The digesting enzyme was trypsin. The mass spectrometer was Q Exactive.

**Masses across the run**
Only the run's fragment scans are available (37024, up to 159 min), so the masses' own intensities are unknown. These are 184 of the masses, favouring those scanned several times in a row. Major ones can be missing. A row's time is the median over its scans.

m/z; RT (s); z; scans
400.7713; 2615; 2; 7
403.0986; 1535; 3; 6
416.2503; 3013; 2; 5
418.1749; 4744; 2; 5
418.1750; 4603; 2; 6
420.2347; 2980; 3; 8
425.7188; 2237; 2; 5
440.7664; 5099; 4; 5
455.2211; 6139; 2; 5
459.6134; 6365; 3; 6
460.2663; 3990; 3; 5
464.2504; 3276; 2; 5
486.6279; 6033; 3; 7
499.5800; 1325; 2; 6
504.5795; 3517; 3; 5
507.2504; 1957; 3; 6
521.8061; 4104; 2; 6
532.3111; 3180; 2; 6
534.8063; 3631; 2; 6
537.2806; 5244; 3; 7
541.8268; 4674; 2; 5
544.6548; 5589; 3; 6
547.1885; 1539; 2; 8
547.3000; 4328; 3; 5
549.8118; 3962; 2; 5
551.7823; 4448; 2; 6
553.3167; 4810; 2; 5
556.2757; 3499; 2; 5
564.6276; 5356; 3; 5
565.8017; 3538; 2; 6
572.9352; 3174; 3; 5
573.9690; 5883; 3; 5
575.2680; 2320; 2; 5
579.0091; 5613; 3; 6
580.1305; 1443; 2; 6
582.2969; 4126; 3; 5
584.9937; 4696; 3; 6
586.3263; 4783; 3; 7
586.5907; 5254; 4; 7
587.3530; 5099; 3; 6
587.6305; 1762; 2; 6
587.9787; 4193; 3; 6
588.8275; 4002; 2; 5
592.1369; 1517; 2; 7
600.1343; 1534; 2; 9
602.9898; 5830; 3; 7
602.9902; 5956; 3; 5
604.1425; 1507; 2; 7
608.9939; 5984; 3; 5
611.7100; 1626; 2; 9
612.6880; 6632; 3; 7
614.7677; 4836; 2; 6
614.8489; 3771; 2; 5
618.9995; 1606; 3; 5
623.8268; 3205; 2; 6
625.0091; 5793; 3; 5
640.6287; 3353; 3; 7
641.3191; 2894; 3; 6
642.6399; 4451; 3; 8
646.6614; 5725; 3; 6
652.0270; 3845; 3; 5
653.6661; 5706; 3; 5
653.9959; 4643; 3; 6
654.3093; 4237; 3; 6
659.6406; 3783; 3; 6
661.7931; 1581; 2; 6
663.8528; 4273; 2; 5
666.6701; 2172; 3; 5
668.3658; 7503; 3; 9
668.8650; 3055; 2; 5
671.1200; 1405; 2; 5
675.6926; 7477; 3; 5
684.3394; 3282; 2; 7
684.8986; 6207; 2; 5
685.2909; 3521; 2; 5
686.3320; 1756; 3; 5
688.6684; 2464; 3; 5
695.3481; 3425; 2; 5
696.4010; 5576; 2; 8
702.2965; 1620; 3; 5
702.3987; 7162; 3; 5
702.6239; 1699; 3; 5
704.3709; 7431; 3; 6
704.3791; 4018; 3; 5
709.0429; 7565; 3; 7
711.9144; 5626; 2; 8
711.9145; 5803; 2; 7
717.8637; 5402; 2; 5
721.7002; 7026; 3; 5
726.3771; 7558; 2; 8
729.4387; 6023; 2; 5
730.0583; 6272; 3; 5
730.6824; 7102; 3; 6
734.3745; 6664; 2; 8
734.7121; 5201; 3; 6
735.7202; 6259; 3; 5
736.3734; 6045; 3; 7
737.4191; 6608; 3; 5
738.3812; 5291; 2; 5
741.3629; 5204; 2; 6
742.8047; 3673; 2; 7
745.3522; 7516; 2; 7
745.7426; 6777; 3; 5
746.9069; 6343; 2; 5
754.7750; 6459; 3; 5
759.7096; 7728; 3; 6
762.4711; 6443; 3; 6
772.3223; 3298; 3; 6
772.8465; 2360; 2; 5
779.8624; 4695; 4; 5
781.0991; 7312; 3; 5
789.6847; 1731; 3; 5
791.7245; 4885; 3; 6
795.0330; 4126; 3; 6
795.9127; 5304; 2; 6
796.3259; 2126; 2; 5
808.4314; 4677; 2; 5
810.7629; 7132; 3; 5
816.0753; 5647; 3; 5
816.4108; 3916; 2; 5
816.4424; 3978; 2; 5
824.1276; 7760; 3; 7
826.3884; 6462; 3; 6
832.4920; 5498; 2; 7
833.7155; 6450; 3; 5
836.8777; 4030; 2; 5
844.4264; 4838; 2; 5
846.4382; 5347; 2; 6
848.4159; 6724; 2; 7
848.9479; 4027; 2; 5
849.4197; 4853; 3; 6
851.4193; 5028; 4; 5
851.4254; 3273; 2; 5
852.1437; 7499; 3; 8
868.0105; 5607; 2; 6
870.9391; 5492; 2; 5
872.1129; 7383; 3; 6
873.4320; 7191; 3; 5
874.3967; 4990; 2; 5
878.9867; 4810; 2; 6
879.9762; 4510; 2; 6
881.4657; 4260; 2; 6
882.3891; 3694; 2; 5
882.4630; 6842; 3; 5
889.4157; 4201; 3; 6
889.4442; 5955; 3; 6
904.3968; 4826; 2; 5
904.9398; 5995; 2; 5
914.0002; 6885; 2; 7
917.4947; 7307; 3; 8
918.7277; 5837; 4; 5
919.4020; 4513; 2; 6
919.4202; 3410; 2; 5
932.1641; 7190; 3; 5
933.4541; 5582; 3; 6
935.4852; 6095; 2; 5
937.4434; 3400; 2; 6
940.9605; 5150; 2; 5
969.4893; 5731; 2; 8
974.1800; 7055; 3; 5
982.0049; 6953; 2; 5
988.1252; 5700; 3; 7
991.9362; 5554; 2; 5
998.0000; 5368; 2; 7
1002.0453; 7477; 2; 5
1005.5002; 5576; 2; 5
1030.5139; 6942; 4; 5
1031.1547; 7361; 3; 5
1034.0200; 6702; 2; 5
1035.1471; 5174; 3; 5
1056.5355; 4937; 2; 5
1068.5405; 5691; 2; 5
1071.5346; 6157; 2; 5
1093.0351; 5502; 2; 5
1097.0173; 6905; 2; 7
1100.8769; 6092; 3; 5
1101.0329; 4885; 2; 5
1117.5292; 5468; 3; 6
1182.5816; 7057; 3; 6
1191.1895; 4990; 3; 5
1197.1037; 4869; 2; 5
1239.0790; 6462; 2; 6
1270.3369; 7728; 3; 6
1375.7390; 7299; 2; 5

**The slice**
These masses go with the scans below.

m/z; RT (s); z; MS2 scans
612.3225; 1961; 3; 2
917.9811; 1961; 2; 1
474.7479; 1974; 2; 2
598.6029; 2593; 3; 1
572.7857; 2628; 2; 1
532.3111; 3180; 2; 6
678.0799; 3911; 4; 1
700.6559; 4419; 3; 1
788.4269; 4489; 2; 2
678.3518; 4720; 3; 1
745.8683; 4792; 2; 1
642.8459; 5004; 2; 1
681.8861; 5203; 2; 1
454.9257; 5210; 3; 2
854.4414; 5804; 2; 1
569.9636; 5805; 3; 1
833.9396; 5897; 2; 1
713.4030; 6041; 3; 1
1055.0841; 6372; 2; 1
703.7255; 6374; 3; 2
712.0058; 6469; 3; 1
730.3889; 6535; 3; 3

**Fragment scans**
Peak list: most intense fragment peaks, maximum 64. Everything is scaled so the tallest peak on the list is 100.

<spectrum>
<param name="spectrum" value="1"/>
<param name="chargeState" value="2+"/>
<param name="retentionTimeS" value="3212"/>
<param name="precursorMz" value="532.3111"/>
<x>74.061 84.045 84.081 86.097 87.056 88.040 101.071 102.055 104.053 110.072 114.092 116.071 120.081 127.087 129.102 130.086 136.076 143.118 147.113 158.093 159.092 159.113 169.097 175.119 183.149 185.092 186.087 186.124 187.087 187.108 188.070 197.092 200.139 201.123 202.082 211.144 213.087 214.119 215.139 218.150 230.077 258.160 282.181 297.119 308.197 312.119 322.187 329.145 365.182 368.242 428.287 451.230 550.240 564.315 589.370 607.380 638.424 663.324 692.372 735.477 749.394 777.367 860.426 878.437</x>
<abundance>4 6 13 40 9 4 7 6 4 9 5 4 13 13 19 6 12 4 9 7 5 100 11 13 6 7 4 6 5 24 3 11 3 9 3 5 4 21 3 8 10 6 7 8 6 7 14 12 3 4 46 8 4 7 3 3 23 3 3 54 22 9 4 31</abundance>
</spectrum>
Ions assigned: 84.08: immonium K-NH3, 86.10: immonium L/I, 87.06: immonium N, 88.04: immonium D, 129.10: y1-H2O, 130.09: y1-NH3, 147.11: y1, 186.12: a2, 197.09: b2-NH3, 200.14: y2-H2O, 201.12: y2-NH3, 214.12: b2, 218.15: y2, 282.18: int(PLA), 308.20: int(PPI), 312.12: b3-NH3, 329.15: b3, 368.24: y7(2+), 428.29: y4, 589.37: int(PPIPLA), 638.42: y6, 735.48: y7
Match: VNDPPIPLAK, 99%

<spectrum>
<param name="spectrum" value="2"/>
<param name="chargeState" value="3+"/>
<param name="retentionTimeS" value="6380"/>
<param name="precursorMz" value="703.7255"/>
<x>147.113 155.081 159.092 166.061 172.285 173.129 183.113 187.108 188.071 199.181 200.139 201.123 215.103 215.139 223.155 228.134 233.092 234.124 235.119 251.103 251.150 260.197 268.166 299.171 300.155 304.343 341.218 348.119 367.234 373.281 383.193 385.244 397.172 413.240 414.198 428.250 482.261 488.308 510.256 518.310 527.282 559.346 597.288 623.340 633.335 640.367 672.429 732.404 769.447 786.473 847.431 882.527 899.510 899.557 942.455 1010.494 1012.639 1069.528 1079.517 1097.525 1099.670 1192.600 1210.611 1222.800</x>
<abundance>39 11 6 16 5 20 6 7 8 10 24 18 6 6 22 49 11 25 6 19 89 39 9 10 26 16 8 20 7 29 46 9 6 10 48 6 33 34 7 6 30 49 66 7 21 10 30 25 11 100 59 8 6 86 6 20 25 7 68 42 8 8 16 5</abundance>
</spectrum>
Ions assigned: 147.11: y1, 155.08: int(PG), 173.13: int(SI-CO), 183.11: int(SI-H2O), 187.11: int(DV-CO), 200.14: int(LN-CO), 201.12: int(SI), 215.10: int(DV), 223.16: a2, 228.13: int(LN), 233.09: int(YS-H2O), 235.12: int(HP), 251.10: int(YS), 251.15: b2, 260.20: y2, 268.17: int(PGL), 299.17: int(NLA), 300.16: int(LAD), 341.22: int(ILN), 373.28: y3, 383.19: int(PGLD), 413.24: int(LADI), 414.20: int(NLAD), 428.25: int(SILN), 482.26: int(PGLDV), 488.31: y4, 518.31: b5, 559.35: y5, 597.29: int(PGLDVD), 633.34: b6, 672.43: y6, 732.40: b7, 769.45: y7-NH3, 786.47: y7, 847.43: b8, 882.53: y8-NH3, 899.56: y8, 1010.49: b9, 1012.64: y9, 1069.53: a10, 1079.52: b10-H2O, 1097.53: b10, 1099.67: y10, 1192.60: b11-H2O, 1210.61: b11
Match: LHPGLDVDYSILNLADIIK, 99%

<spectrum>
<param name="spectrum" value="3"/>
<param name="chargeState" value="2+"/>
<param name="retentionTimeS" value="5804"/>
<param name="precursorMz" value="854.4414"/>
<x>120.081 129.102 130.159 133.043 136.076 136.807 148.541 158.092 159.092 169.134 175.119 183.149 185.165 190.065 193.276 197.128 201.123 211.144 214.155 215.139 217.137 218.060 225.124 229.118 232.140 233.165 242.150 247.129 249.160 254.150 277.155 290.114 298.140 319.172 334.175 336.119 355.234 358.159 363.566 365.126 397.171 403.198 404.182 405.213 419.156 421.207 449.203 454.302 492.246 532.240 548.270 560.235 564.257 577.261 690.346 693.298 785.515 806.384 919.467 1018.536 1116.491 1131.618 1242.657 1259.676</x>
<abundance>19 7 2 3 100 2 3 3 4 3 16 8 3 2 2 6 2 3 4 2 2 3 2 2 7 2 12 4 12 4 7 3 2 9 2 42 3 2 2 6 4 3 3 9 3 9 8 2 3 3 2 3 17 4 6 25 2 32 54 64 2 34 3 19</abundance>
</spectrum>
Ions assigned: 136.08: immonium Y, 158.09: y1-NH3, 175.12: y1, 214.16: int(LQ-CO), 232.14: y2, 242.15: int(LQ), 249.16: int(YL-CO), 277.16: int(YL), 319.17: y3, 336.12: b3, 355.23: int(LQI), 405.21: int(YLQ), 421.21: a4, 449.20: b4, 454.30: int(LQIV), 560.24: b5-NH3, 564.26: y5, 577.26: b5, 690.35: b6, 693.30: y6, 806.38: y7, 919.47: y8, 1018.54: y9, 1131.62: y10, 1242.66: y11-NH3, 1259.68: y11
Match: GDYLQIVILENMSGR, 99%

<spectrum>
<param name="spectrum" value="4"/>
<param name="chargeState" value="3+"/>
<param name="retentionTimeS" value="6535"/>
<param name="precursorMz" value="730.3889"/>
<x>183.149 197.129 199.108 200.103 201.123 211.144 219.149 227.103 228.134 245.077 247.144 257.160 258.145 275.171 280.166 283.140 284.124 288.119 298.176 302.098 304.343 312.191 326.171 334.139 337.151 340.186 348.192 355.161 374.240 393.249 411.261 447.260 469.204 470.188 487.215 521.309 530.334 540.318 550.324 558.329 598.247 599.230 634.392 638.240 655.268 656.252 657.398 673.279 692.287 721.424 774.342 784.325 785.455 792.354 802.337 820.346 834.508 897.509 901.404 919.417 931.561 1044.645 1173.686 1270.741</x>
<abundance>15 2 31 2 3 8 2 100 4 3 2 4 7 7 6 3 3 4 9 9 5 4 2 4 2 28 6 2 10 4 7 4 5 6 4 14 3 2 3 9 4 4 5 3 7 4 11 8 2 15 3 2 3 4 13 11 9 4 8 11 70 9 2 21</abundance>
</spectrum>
Ions assigned: 183.15: int(LP-CO), 197.13: int(VP), 199.11: int(PE-CO), 200.10: b2, 201.12: int(LS), 211.14: int(LP), 219.15: int(FV-CO), 227.10: int(PE), 228.13: int(VQ), 245.08: int(DE), 247.14: int(FV), 257.16: y2-H2O, 258.15: y2-NH3, 275.17: y2, 280.17: int(PLS-H2O), 283.14: b3-H2O, 284.12: b3-NH3, 288.12: int(TAD), 298.18: int(PLS), 302.10: int(DEG), 326.17: int(VPE), 334.14: int(EGF), 340.19: int(PEL), 348.19: int(SLF), 355.16: b4-NH3, 374.24: y3, 411.26: int(LPLS), 447.26: int(SLFV), 469.20: b5-H2O, 470.19: b5-NH3, 487.22: b5, 521.31: y4, 550.32: int(PELPL), 558.33: int(PLSLF), 598.25: b6-H2O, 599.23: b6-NH3, 634.39: y5, 655.27: b7-H2O, 656.25: b7-NH3, 657.40: int(PLSLFV), 673.28: b7, 721.42: y6, 792.35: a8, 802.34: b8-H2O, 820.35: b8, 834.51: y7, 901.40: b9-H2O, 919.42: b9, 931.56: y8, 1044.65: y9, 1173.69: y10, 1270.74: y11
Match: QATADEGFVPELPLSLFVQK, 99%

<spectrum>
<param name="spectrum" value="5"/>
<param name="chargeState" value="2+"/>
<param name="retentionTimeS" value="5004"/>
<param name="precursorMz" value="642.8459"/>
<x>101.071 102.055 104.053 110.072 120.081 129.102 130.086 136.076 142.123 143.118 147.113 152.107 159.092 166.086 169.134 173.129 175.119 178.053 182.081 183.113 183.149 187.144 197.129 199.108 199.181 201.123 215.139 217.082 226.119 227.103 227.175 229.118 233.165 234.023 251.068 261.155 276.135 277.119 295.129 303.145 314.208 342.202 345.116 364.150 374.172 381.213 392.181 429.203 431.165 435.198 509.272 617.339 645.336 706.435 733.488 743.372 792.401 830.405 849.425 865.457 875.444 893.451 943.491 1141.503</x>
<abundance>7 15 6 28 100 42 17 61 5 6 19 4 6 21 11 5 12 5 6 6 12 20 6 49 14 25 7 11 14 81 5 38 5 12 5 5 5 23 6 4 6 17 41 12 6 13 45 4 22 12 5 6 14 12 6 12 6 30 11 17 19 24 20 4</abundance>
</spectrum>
Ions assigned: 101.07: immonium Q, 120.08: immonium F, 129.10: y1-H2O, 130.09: y1-NH3, 136.08: immonium Y, 147.11: y1, 201.12: a2, 229.12: b2, 314.21: a3, 342.20: b3, 381.21: y3, 509.27: y4, 743.37: y6, 830.41: y7, 943.49: y8
Match: LDILSSFQYAK, 99%

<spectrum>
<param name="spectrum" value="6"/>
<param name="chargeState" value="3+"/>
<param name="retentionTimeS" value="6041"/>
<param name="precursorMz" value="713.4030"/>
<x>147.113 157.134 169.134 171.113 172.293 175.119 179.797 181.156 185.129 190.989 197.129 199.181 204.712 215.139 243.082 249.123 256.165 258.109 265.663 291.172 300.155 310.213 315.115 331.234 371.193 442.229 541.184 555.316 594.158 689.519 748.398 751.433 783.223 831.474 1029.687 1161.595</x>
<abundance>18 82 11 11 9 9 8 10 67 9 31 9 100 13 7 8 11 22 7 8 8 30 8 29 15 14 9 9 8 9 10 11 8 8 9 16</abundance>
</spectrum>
Ions assigned: 147.11: y1, 157.13: a2, 169.13: int(PV-CO), 171.11: int(GL), 185.13: b2, 197.13: int(PV), 256.17: b3, 258.11: int(AAD), 300.16: int(ADL), 310.21: int(LPV), 331.23: y3, 371.19: int(IAAD), 442.23: b5, 555.32: b6, 751.43: b8, 831.47: y8, 1161.60: y11
Match: AIAADLPVLISENC[+57.0215]GLGIALK, 90%

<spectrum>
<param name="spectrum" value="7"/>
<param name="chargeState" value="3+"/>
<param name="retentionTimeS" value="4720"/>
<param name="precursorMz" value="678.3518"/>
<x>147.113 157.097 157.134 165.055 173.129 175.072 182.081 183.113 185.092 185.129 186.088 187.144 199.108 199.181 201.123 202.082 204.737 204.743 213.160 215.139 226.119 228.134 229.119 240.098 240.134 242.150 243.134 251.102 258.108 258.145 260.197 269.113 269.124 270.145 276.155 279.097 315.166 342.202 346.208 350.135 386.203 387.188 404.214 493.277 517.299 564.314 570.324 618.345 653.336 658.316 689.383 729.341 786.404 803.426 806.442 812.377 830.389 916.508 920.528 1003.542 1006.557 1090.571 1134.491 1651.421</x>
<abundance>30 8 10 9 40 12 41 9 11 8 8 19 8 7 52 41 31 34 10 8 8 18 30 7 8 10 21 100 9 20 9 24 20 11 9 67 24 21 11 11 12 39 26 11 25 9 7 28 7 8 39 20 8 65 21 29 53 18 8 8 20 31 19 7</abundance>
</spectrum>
Ions assigned: 147.11: y1, 202.08: a2, 258.15: y2-H2O, 276.16: y2, 315.17: int(SLN), 386.20: y3-H2O, 387.19: y3-NH3, 404.21: y3, 517.30: y4, 618.35: y5, 689.38: y6, 729.34: b6, 786.40: y7-NH3, 803.43: y7, 812.38: b7-H2O, 830.39: b7, 916.51: y8, 1003.54: y9, 1090.57: y10
Match: NDKLEETISSLNATIQEK, 99%
Apparently also in the isolation window: DYASLELAFAQK, charge 2, m/z 678.35; its peaks: 279.10: b2, 346.21: y3, 350.14: b3, 493.28: y4, 564.31: y5, 806.44: y7, 1006.56: y9

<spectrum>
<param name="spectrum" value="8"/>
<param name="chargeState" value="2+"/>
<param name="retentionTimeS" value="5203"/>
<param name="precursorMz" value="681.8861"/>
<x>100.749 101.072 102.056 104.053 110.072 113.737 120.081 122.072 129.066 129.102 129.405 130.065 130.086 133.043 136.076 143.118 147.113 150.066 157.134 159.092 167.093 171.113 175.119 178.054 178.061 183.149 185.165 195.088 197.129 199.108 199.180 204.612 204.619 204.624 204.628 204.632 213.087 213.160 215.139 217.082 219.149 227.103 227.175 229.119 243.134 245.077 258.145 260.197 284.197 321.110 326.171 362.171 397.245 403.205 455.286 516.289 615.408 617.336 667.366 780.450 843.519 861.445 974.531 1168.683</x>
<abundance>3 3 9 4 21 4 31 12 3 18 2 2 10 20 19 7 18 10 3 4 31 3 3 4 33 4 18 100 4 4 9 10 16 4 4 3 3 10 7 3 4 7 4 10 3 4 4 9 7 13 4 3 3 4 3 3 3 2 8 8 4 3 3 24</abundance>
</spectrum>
Ions assigned: 102.06: immonium E, 110.07: immonium H, 129.10: y1-H2O, 130.09: y1-NH3, 147.11: y1, 167.09: a2, 195.09: b2, 258.15: y2-H2O, 326.17: int(PDI), 455.29: int(IVEL), 615.41: y5, 667.37: int(PDIVEL), 843.52: y7, 861.45: b8, 974.53: b9, 1168.68: y10
Match: GHPDIVELLLEK, 99%

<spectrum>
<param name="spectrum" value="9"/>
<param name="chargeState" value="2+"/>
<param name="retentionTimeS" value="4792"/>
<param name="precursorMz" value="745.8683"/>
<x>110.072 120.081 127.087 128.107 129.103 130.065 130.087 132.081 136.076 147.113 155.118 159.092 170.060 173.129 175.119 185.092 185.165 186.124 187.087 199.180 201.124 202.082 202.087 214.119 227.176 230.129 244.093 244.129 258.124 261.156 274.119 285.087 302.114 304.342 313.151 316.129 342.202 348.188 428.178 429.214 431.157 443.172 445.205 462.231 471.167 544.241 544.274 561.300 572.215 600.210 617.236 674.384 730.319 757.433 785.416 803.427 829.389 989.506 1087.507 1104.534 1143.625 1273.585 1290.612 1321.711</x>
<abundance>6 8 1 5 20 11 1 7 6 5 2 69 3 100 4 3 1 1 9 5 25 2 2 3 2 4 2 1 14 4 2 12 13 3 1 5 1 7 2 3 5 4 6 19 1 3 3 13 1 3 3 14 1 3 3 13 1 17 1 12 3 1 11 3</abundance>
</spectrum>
Ions assigned: 129.10: y1-H2O, 130.09: y1-NH3, 147.11: y1, 159.09: immonium W, 173.13: a2, 186.12: int(VN-CO), 201.12: b2, 202.08: int(NS), 214.12: int(VN), 244.13: y2-NH3, 261.16: y2, 274.12: int(WD-CO), 302.11: int(WD), 316.13: int(WE), 342.20: int(ELV), 348.19: y3, 429.21: int(WEL), 431.16: int(DWE), 445.21: y4-NH3, 462.23: y4, 544.24: int(DWEL), 544.27: y5-NH3, 561.30: y5, 617.24: int(WDWE), 674.38: y6, 785.42: y7-H2O, 803.43: y7, 989.51: y8, 1087.51: y9-NH3, 1104.53: y9, 1273.59: y10-NH3, 1290.61: y10
Match: TVWDWELVNSNK, 99%

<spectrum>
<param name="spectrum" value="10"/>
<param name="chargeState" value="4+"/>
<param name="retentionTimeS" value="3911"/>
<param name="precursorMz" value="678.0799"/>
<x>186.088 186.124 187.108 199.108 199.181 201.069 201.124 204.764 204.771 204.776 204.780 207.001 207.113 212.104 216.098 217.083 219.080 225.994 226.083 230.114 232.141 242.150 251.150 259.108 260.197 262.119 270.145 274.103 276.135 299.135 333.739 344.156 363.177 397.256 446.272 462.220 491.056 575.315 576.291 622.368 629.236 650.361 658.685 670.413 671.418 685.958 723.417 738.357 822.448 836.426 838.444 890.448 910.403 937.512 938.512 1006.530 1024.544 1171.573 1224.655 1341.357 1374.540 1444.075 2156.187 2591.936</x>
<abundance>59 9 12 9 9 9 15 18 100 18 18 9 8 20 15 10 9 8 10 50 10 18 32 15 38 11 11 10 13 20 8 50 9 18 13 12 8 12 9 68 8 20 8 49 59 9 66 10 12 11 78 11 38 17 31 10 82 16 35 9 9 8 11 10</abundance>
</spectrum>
Ions assigned: 212.10: b3-H2O, 230.11: b3, 260.20: y2, 274.10: int(GDT), 344.16: b4, 363.18: int(PQH), 397.26: y3, 622.37: y5, 723.42: y6, 838.44: y7, 937.51: y8, 1006.53: y9-H2O, 1024.54: y9, 1224.66: y11
Match: TGANPGFHEAVGDTMSLSVDTPQHLK, 90%

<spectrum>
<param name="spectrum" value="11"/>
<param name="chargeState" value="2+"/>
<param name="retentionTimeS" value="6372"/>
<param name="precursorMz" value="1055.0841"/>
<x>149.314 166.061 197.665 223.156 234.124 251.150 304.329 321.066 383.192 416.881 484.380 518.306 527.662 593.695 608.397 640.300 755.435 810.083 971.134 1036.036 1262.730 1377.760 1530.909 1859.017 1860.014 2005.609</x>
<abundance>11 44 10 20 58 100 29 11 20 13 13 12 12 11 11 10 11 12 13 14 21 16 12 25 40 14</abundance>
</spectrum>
Ions assigned: 223.16: a2, 251.15: b2, 383.19: int(PGLD), 518.31: b5, 1262.73: y11, 1377.76: y12, 1859.02: y17, 1860.01: y17 13C
Match: LHPGLDVDYSILNLADIIK, 60%

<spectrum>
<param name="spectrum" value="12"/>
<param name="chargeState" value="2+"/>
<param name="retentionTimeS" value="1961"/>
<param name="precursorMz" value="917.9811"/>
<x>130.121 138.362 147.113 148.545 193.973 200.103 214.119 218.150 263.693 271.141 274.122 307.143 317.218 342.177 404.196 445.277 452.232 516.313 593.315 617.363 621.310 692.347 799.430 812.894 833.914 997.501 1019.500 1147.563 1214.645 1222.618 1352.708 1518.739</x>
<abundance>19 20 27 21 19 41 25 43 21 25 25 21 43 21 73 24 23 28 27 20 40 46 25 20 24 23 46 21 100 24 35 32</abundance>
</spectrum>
Ions assigned: 147.11: y1, 200.10: int(AQ), 214.12: b3, 218.15: y2, 271.14: int(AAQ), 317.22: y3, 342.18: b4, 445.28: y4, 516.31: y5, 593.32: a7, 617.36: y6, 621.31: b7, 692.35: b8, 799.43: y8-NH3, 1019.50: b11, 1147.56: b12, 1214.65: y12, 1518.74: b16
Match: AAAQAAHAQAQQATAQVAK, 99%

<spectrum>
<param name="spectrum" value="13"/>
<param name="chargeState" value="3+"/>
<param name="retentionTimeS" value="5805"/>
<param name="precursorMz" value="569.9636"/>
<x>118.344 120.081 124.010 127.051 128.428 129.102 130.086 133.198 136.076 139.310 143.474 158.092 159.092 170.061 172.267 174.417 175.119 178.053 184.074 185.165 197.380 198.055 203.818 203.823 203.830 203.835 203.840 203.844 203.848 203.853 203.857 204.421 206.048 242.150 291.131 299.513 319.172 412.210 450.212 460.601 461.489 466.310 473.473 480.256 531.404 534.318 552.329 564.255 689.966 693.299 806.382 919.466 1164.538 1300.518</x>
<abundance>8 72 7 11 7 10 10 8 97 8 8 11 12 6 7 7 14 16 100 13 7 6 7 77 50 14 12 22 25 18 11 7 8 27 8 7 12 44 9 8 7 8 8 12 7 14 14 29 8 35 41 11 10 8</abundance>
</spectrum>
Same neutral mass as scan 3, at another charge and at about the same time. Recurring here: that scan's y1, y3, y5, y6, y7 and y8.
Ions assigned: 136.08: immonium Y, 158.09: y1-NH3, 175.12: y1, 319.17: y3, 450.21: y4, 564.26: y5, 693.30: y6, 806.38: y7, 919.47: y8
Match: GDYLQIVILENMSGR, 99%

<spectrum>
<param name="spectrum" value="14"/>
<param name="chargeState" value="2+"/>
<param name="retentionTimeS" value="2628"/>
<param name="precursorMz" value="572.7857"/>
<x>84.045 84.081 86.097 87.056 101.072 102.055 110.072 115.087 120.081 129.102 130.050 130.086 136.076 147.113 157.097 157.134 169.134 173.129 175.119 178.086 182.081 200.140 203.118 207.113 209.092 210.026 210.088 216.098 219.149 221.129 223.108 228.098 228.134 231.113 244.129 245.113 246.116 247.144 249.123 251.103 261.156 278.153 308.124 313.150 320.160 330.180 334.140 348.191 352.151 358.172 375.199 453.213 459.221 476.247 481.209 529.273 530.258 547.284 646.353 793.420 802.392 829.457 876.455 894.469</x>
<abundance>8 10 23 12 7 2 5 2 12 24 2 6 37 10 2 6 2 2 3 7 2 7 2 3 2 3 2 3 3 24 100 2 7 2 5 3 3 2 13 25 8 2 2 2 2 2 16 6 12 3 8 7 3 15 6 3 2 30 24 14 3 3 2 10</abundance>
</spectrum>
Ions assigned: 84.08: immonium K-NH3, 87.06: immonium N, 120.08: immonium F, 129.10: y1-H2O, 130.09: y1-NH3, 136.08: immonium Y, 147.11: y1, 216.10: int(TN), 219.15: int(FV-CO), 221.13: int(TF-CO), 223.11: a2, 231.11: int(TF-H2O), 244.13: y2-NH3, 247.14: int(FV), 249.12: int(TF), 251.10: b2, 261.16: y2, 330.18: int(TFV-H2O), 334.14: b3-H2O, 348.19: int(TFV), 352.15: b3, 358.17: y3-NH3, 375.20: y3, 459.22: y4-NH3, 476.25: y4, 481.21: b4-H2O, 529.27: y9(2+), 530.26: y5-NH3, 547.28: y5, 646.35: y6, 793.42: y7, 876.46: y8-H2O, 894.47: y8
Match: SYTFVATNNK, 99%

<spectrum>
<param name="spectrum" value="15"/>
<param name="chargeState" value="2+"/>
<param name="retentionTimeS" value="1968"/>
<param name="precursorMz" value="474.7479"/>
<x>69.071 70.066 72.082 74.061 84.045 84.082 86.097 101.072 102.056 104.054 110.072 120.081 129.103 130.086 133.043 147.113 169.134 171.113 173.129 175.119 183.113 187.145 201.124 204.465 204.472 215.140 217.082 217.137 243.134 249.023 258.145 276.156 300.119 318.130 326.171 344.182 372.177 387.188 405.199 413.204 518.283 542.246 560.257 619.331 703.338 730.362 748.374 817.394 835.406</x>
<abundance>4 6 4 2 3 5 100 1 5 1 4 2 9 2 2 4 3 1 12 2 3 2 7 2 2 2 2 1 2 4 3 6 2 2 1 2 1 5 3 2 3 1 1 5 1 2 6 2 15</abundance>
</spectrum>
Ions assigned: 74.06: immonium T, 84.05: immonium E-H2O, 84.08: immonium K-NH3, 86.10: immonium L/I, 102.06: immonium E, 129.10: y1-H2O, 130.09: y1-NH3, 147.11: y1, 173.13: a2, 183.11: b2-H2O, 187.15: int(TL-CO), 201.12: b2, 215.14: int(TL), 217.08: int(SE), 243.13: int(LE), 258.15: y2-H2O, 276.16: y2, 300.12: int(SET-H2O), 318.13: int(SET), 326.17: int(ETL-H2O), 344.18: int(ETL), 372.18: int(LEE), 387.19: y3-H2O, 405.20: y3, 413.20: b4-H2O, 518.28: y4, 619.33: y5, 730.36: y6-H2O, 748.37: y6, 817.39: y7-H2O, 835.41: y7
Match: ISETLEEK, 99%

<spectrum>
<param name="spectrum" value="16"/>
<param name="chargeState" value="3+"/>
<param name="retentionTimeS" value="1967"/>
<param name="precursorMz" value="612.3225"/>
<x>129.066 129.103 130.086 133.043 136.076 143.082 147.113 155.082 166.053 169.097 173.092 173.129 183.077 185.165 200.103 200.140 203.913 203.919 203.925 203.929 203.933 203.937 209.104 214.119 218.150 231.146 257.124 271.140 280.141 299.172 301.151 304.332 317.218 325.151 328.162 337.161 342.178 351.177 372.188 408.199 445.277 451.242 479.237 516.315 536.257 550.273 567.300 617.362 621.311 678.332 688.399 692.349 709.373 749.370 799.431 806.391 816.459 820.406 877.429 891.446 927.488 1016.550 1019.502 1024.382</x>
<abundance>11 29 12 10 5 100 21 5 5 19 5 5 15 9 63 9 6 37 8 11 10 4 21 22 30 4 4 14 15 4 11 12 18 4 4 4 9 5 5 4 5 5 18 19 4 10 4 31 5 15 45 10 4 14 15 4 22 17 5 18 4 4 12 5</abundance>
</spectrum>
The same neutral mass as scan 12, at another charge and at about the same time. Recurring here: that scan's b8, b11, y1, y2, y3, y4, y5 and y6.
Ions assigned: 129.10: y1-H2O, 130.09: y1-NH3, 143.08: b2, 147.11: y1, 155.08: int(AT-H2O), 173.09: int(AT), 200.10: int(AQ), 200.14: y2-H2O, 209.10: int(AH), 214.12: b3, 218.15: y2, 257.12: int(QQ), 271.14: int(AAQ), 280.14: int(AAH), 299.17: int(AQV), 301.15: int(QAT), 317.22: y3, 325.15: b4-NH3, 328.16: int(QAQ), 337.16: int(HAQ), 342.18: b4, 351.18: int(AAHA), 372.19: int(QATA), 408.20: int(QAAH), 445.28: y4, 516.32: y5, 617.36: y6, 621.31: b7, 688.40: y7, 692.35: b8, 799.43: y8-NH3, 816.46: y8, 820.41: b9, 891.45: b10, 927.49: y9-NH3, 1019.50: b11
Match: AAAQAAHAQAQQATAQVAK, 99%

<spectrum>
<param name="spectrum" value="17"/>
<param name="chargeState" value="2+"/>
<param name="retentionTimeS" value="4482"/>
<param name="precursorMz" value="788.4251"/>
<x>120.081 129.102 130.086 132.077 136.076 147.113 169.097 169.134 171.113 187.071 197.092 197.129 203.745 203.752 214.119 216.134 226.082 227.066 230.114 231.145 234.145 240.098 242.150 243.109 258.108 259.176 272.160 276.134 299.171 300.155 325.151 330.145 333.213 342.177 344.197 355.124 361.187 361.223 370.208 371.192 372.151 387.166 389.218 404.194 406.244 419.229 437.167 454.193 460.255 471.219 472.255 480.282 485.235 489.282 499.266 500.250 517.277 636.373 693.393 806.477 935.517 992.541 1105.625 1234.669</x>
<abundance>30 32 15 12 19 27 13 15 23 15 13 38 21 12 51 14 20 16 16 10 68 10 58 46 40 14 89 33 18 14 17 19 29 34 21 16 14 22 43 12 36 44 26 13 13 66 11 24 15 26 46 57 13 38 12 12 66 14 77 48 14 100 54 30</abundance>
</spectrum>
Ions assigned: 120.08: immonium F, 129.10: y1-H2O, 130.09: y1-NH3, 147.11: y1, 197.09: b2-NH3, 214.12: b2, 216.13: y2-H2O, 234.15: y2, 300.16: int(ELG), 325.15: b3-NH3, 333.21: y3, 342.18: b3, 361.19: int(GGVF), 371.19: int(QEL), 372.15: int(NQE), 454.19: b4-NH3, 471.22: b4, 480.28: y4, 485.24: int(NQEL), 636.37: y6, 693.39: y7, 806.48: y8, 935.52: y9, 992.54: y10, 1105.63: y11, 1234.67: y12
Match: VNQELGEIGGVFVSK, 99%

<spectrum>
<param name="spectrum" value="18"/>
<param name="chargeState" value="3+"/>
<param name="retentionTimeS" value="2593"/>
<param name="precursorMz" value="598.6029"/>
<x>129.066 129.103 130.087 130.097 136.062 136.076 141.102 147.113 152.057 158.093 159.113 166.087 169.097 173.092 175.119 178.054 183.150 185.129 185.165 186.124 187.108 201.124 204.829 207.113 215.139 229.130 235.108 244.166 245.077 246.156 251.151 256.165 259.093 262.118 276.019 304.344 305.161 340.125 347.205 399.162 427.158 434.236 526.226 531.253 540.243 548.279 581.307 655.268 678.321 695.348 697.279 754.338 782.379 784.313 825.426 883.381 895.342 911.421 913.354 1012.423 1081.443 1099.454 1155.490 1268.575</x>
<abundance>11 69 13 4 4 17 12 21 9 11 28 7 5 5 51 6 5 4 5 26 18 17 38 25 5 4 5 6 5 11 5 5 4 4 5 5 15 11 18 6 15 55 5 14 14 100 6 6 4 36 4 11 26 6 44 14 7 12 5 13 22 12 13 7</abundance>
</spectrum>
Ions assigned: 158.09: y1-NH3, 159.11: a2, 169.10: b2-H2O, 173.09: int(TA), 175.12: y1, 187.11: b2, 207.11: int(SF-CO), 229.13: y2-NH3, 235.11: int(SF), 245.08: int(DE), 246.16: y2, 251.15: int(HL), 259.09: int(EE), 262.12: int(FN), 340.13: int(SDH), 347.21: y3, 427.16: int(SSDH), 434.24: y4, 526.23: b5, 531.25: y5-NH3, 548.28: y5, 678.32: y6-NH3, 695.35: y6, 754.34: b7, 782.38: y7, 883.38: b8, 911.42: y8, 1012.42: b9, 1081.44: b10-H2O, 1099.45: b10, 1155.49: y10, 1268.58: y11
Match: VSSDHLDEESFNSTAR, 99%

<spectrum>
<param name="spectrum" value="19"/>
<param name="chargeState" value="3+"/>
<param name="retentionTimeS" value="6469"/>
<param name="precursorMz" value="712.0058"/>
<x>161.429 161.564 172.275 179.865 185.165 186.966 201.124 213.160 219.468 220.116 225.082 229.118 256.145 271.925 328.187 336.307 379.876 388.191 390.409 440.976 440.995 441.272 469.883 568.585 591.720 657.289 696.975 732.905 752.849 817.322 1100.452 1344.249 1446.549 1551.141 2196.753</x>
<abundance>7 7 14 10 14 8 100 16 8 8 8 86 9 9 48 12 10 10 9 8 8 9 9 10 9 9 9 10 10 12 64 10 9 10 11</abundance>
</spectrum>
Ions assigned: 185.17: int(LV-CO), 201.12: a2, 213.16: int(LV), 229.12: b2, 328.19: b3, 441.27: b4, 657.29: y5, 817.32: y6, 1100.45: y8
Match: DLVLVEFFAPWC[+57.0215]GHC[+57.0215]QR, 90%

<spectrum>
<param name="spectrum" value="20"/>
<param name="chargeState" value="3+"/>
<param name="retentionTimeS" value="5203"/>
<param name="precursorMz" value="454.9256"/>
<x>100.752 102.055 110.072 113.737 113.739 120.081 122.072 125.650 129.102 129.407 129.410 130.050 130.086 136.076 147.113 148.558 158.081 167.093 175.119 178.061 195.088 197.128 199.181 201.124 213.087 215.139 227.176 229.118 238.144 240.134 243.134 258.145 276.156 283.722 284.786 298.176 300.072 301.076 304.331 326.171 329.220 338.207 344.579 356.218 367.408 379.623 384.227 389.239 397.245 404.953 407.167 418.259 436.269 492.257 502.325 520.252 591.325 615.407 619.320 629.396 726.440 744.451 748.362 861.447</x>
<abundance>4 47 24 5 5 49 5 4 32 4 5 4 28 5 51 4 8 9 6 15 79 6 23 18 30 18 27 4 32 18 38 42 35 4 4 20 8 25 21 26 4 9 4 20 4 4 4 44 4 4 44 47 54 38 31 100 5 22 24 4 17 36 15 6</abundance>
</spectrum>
The same neutral mass as scan 8, in a different charge state and at about the same time. Recurring here: scan 8's b2, b8, y1 and y5.
Ions assigned: 102.06: immonium E, 110.07: immonium H, 129.10: y1-H2O, 130.09: y1-NH3, 147.11: y1, 167.09: a2, 195.09: b2, 199.18: int(LL-CO), 201.12: int(DI-CO), 213.09: int(PD), 215.14: int(EL-CO), 227.18: int(LL), 229.12: int(DI), 243.13: int(EL), 258.15: y2-H2O, 276.16: y2, 326.17: int(PDI), 338.21: int(ELL-H2O), 356.22: int(ELL), 389.24: y3, 407.17: b4, 492.26: a5, 502.33: y4, 520.25: b5, 591.33: a6, 615.41: y5, 619.32: b6, 726.44: y6-H2O, 744.45: y6, 748.36: b7, 861.45: b8
Match: GHPDIVELLLEK, 99%

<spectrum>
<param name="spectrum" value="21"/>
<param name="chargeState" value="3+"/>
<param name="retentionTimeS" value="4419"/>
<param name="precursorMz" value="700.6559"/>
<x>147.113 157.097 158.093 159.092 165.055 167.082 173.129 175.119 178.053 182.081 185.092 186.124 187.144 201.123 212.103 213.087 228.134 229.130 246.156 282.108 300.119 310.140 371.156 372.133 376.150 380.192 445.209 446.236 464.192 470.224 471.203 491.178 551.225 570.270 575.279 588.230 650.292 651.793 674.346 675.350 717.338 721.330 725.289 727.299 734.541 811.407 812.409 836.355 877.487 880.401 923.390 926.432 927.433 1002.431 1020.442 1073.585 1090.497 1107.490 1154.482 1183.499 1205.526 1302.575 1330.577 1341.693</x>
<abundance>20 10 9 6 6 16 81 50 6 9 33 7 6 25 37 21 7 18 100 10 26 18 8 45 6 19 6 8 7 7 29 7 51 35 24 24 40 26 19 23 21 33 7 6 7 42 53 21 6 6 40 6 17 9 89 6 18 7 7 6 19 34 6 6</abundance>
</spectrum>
Ions assigned: 158.09: y1-NH3, 173.13: a2, 175.12: y1, 201.12: b2, 282.11: int(PSD-H2O), 300.12: int(PSD), 371.16: int(PSDA), 372.13: int(PNC[+57.0215]), 464.19: y3, 470.22: int(PSDAV), 471.20: int(PNC[+57.0215]V), 551.23: y4, 570.27: int(PNC[+57.0215]VV), 650.29: y5, 717.34: int(PNC[+57.0215]VVF), 721.33: y6, 836.36: y7, 923.39: y8, 1002.43: y9-H2O, 1020.44: y9, 1183.50: y10, 1330.58: y11
Match: SIPNC[+57.0215]VVFYPSDAVSC[+57.0215]ER, 99%

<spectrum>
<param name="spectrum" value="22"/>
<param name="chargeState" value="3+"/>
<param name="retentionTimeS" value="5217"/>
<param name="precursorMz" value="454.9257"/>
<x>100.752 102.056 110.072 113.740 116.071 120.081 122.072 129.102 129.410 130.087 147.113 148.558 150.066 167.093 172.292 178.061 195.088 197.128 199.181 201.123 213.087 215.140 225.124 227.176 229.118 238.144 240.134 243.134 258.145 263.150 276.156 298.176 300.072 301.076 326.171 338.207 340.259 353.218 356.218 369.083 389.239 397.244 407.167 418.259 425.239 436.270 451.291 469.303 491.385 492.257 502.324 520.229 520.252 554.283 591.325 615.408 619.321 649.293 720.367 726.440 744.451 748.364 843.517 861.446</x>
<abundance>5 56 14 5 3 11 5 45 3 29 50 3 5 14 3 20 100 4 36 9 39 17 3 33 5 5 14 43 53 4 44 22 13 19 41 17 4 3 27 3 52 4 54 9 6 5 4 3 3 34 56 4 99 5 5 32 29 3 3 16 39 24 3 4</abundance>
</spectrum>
The same precursor as scan 20 and at about the same time. Shared peaks include that scan's b7, b8, y1, y2, y3, y4, y5 and y6.
Ions assigned: 102.06: immonium E, 110.07: immonium H, 129.10: y1-H2O, 130.09: y1-NH3, 147.11: y1, 167.09: a2, 195.09: b2, 199.18: int(LL-CO), 201.12: int(DI-CO), 213.09: int(PD), 215.14: int(EL-CO), 225.12: int(EL-H2O), 227.18: int(LL), 229.12: int(DI), 243.13: int(EL), 258.15: y2-H2O, 276.16: y2, 326.17: int(PDI), 338.21: int(ELL-H2O), 340.26: int(LLL), 356.22: int(ELL), 389.24: y3, 407.17: b4, 425.24: int(PDIV), 469.30: int(ELLL), 492.26: a5, 502.32: y4, 520.25: b5, 554.28: int(PDIVE), 591.33: a6, 615.41: y5, 619.32: b6, 720.37: a7, 726.44: y6-H2O, 744.45: y6, 748.36: b7, 843.52: y7, 861.45: b8
Match: GHPDIVELLLEK, 99%

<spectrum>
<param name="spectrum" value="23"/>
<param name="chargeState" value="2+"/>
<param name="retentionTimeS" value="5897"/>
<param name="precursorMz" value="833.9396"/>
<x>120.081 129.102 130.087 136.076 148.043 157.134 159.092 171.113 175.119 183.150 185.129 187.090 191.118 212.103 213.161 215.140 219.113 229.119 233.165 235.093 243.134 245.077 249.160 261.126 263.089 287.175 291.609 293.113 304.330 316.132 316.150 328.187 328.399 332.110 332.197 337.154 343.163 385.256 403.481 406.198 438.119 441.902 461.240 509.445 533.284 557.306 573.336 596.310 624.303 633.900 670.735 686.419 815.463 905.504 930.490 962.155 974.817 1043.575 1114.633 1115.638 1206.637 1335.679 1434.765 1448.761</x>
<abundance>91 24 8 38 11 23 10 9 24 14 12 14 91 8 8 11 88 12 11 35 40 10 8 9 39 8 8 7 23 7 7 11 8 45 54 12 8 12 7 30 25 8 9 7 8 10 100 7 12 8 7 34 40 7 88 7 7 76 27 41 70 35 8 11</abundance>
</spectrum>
Ions assigned: 120.08: immonium F, 136.08: immonium Y, 175.12: y1, 191.12: a2, 215.14: int(LT), 219.11: b2, 229.12: int(ID), 243.13: int(LE), 245.08: int(DE), 293.11: int(EY), 332.20: b3, 406.20: int(LEY), 461.24: b4, 573.34: y5, 596.31: a5, 624.30: b5, 686.42: y6, 815.46: y7, 930.49: y8, 1043.58: y9, 1206.64: y10, 1335.68: y11, 1448.76: y12
Match: AFLEYIDELPSLTR, 99%

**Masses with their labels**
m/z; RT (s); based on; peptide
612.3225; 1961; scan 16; AAAQAAHAQAQQATAQVAK
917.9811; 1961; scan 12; AAAQAAHAQAQQATAQVAK
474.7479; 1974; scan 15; ISETLEEK
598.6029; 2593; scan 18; VSSDHLDEESFNSTAR
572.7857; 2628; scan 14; SYTFVATNNK
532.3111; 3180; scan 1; VNDPPIPLAK
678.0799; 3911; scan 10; TGANPGFHEAVGDTMSLSVDTPQHLK
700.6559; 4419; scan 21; SIPNC[+57.0215]VVFYPSDAVSC[+57.0215]ER
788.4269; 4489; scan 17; VNQELGEIGGVFVSK
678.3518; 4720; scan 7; NDKLEETISSLNATIQEK
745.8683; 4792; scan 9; TVWDWELVNSNK
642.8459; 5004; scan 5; LDILSSFQYAK
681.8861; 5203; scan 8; GHPDIVELLLEK
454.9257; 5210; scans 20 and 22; GHPDIVELLLEK
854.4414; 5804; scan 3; GDYLQIVILENMSGR
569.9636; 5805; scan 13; GDYLQIVILENMSGR
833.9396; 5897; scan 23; AFLEYIDELPSLTR
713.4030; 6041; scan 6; AIAADLPVLISENC[+57.0215]GLGIALK
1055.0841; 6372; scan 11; LHPGLDVDYSILNLADIIK (uncertain)
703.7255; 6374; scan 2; LHPGLDVDYSILNLADIIK
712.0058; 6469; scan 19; DLVLVEFFAPWC[+57.0215]GHC[+57.0215]QR
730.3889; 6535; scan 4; QATADEGFVPELPLSLFVQK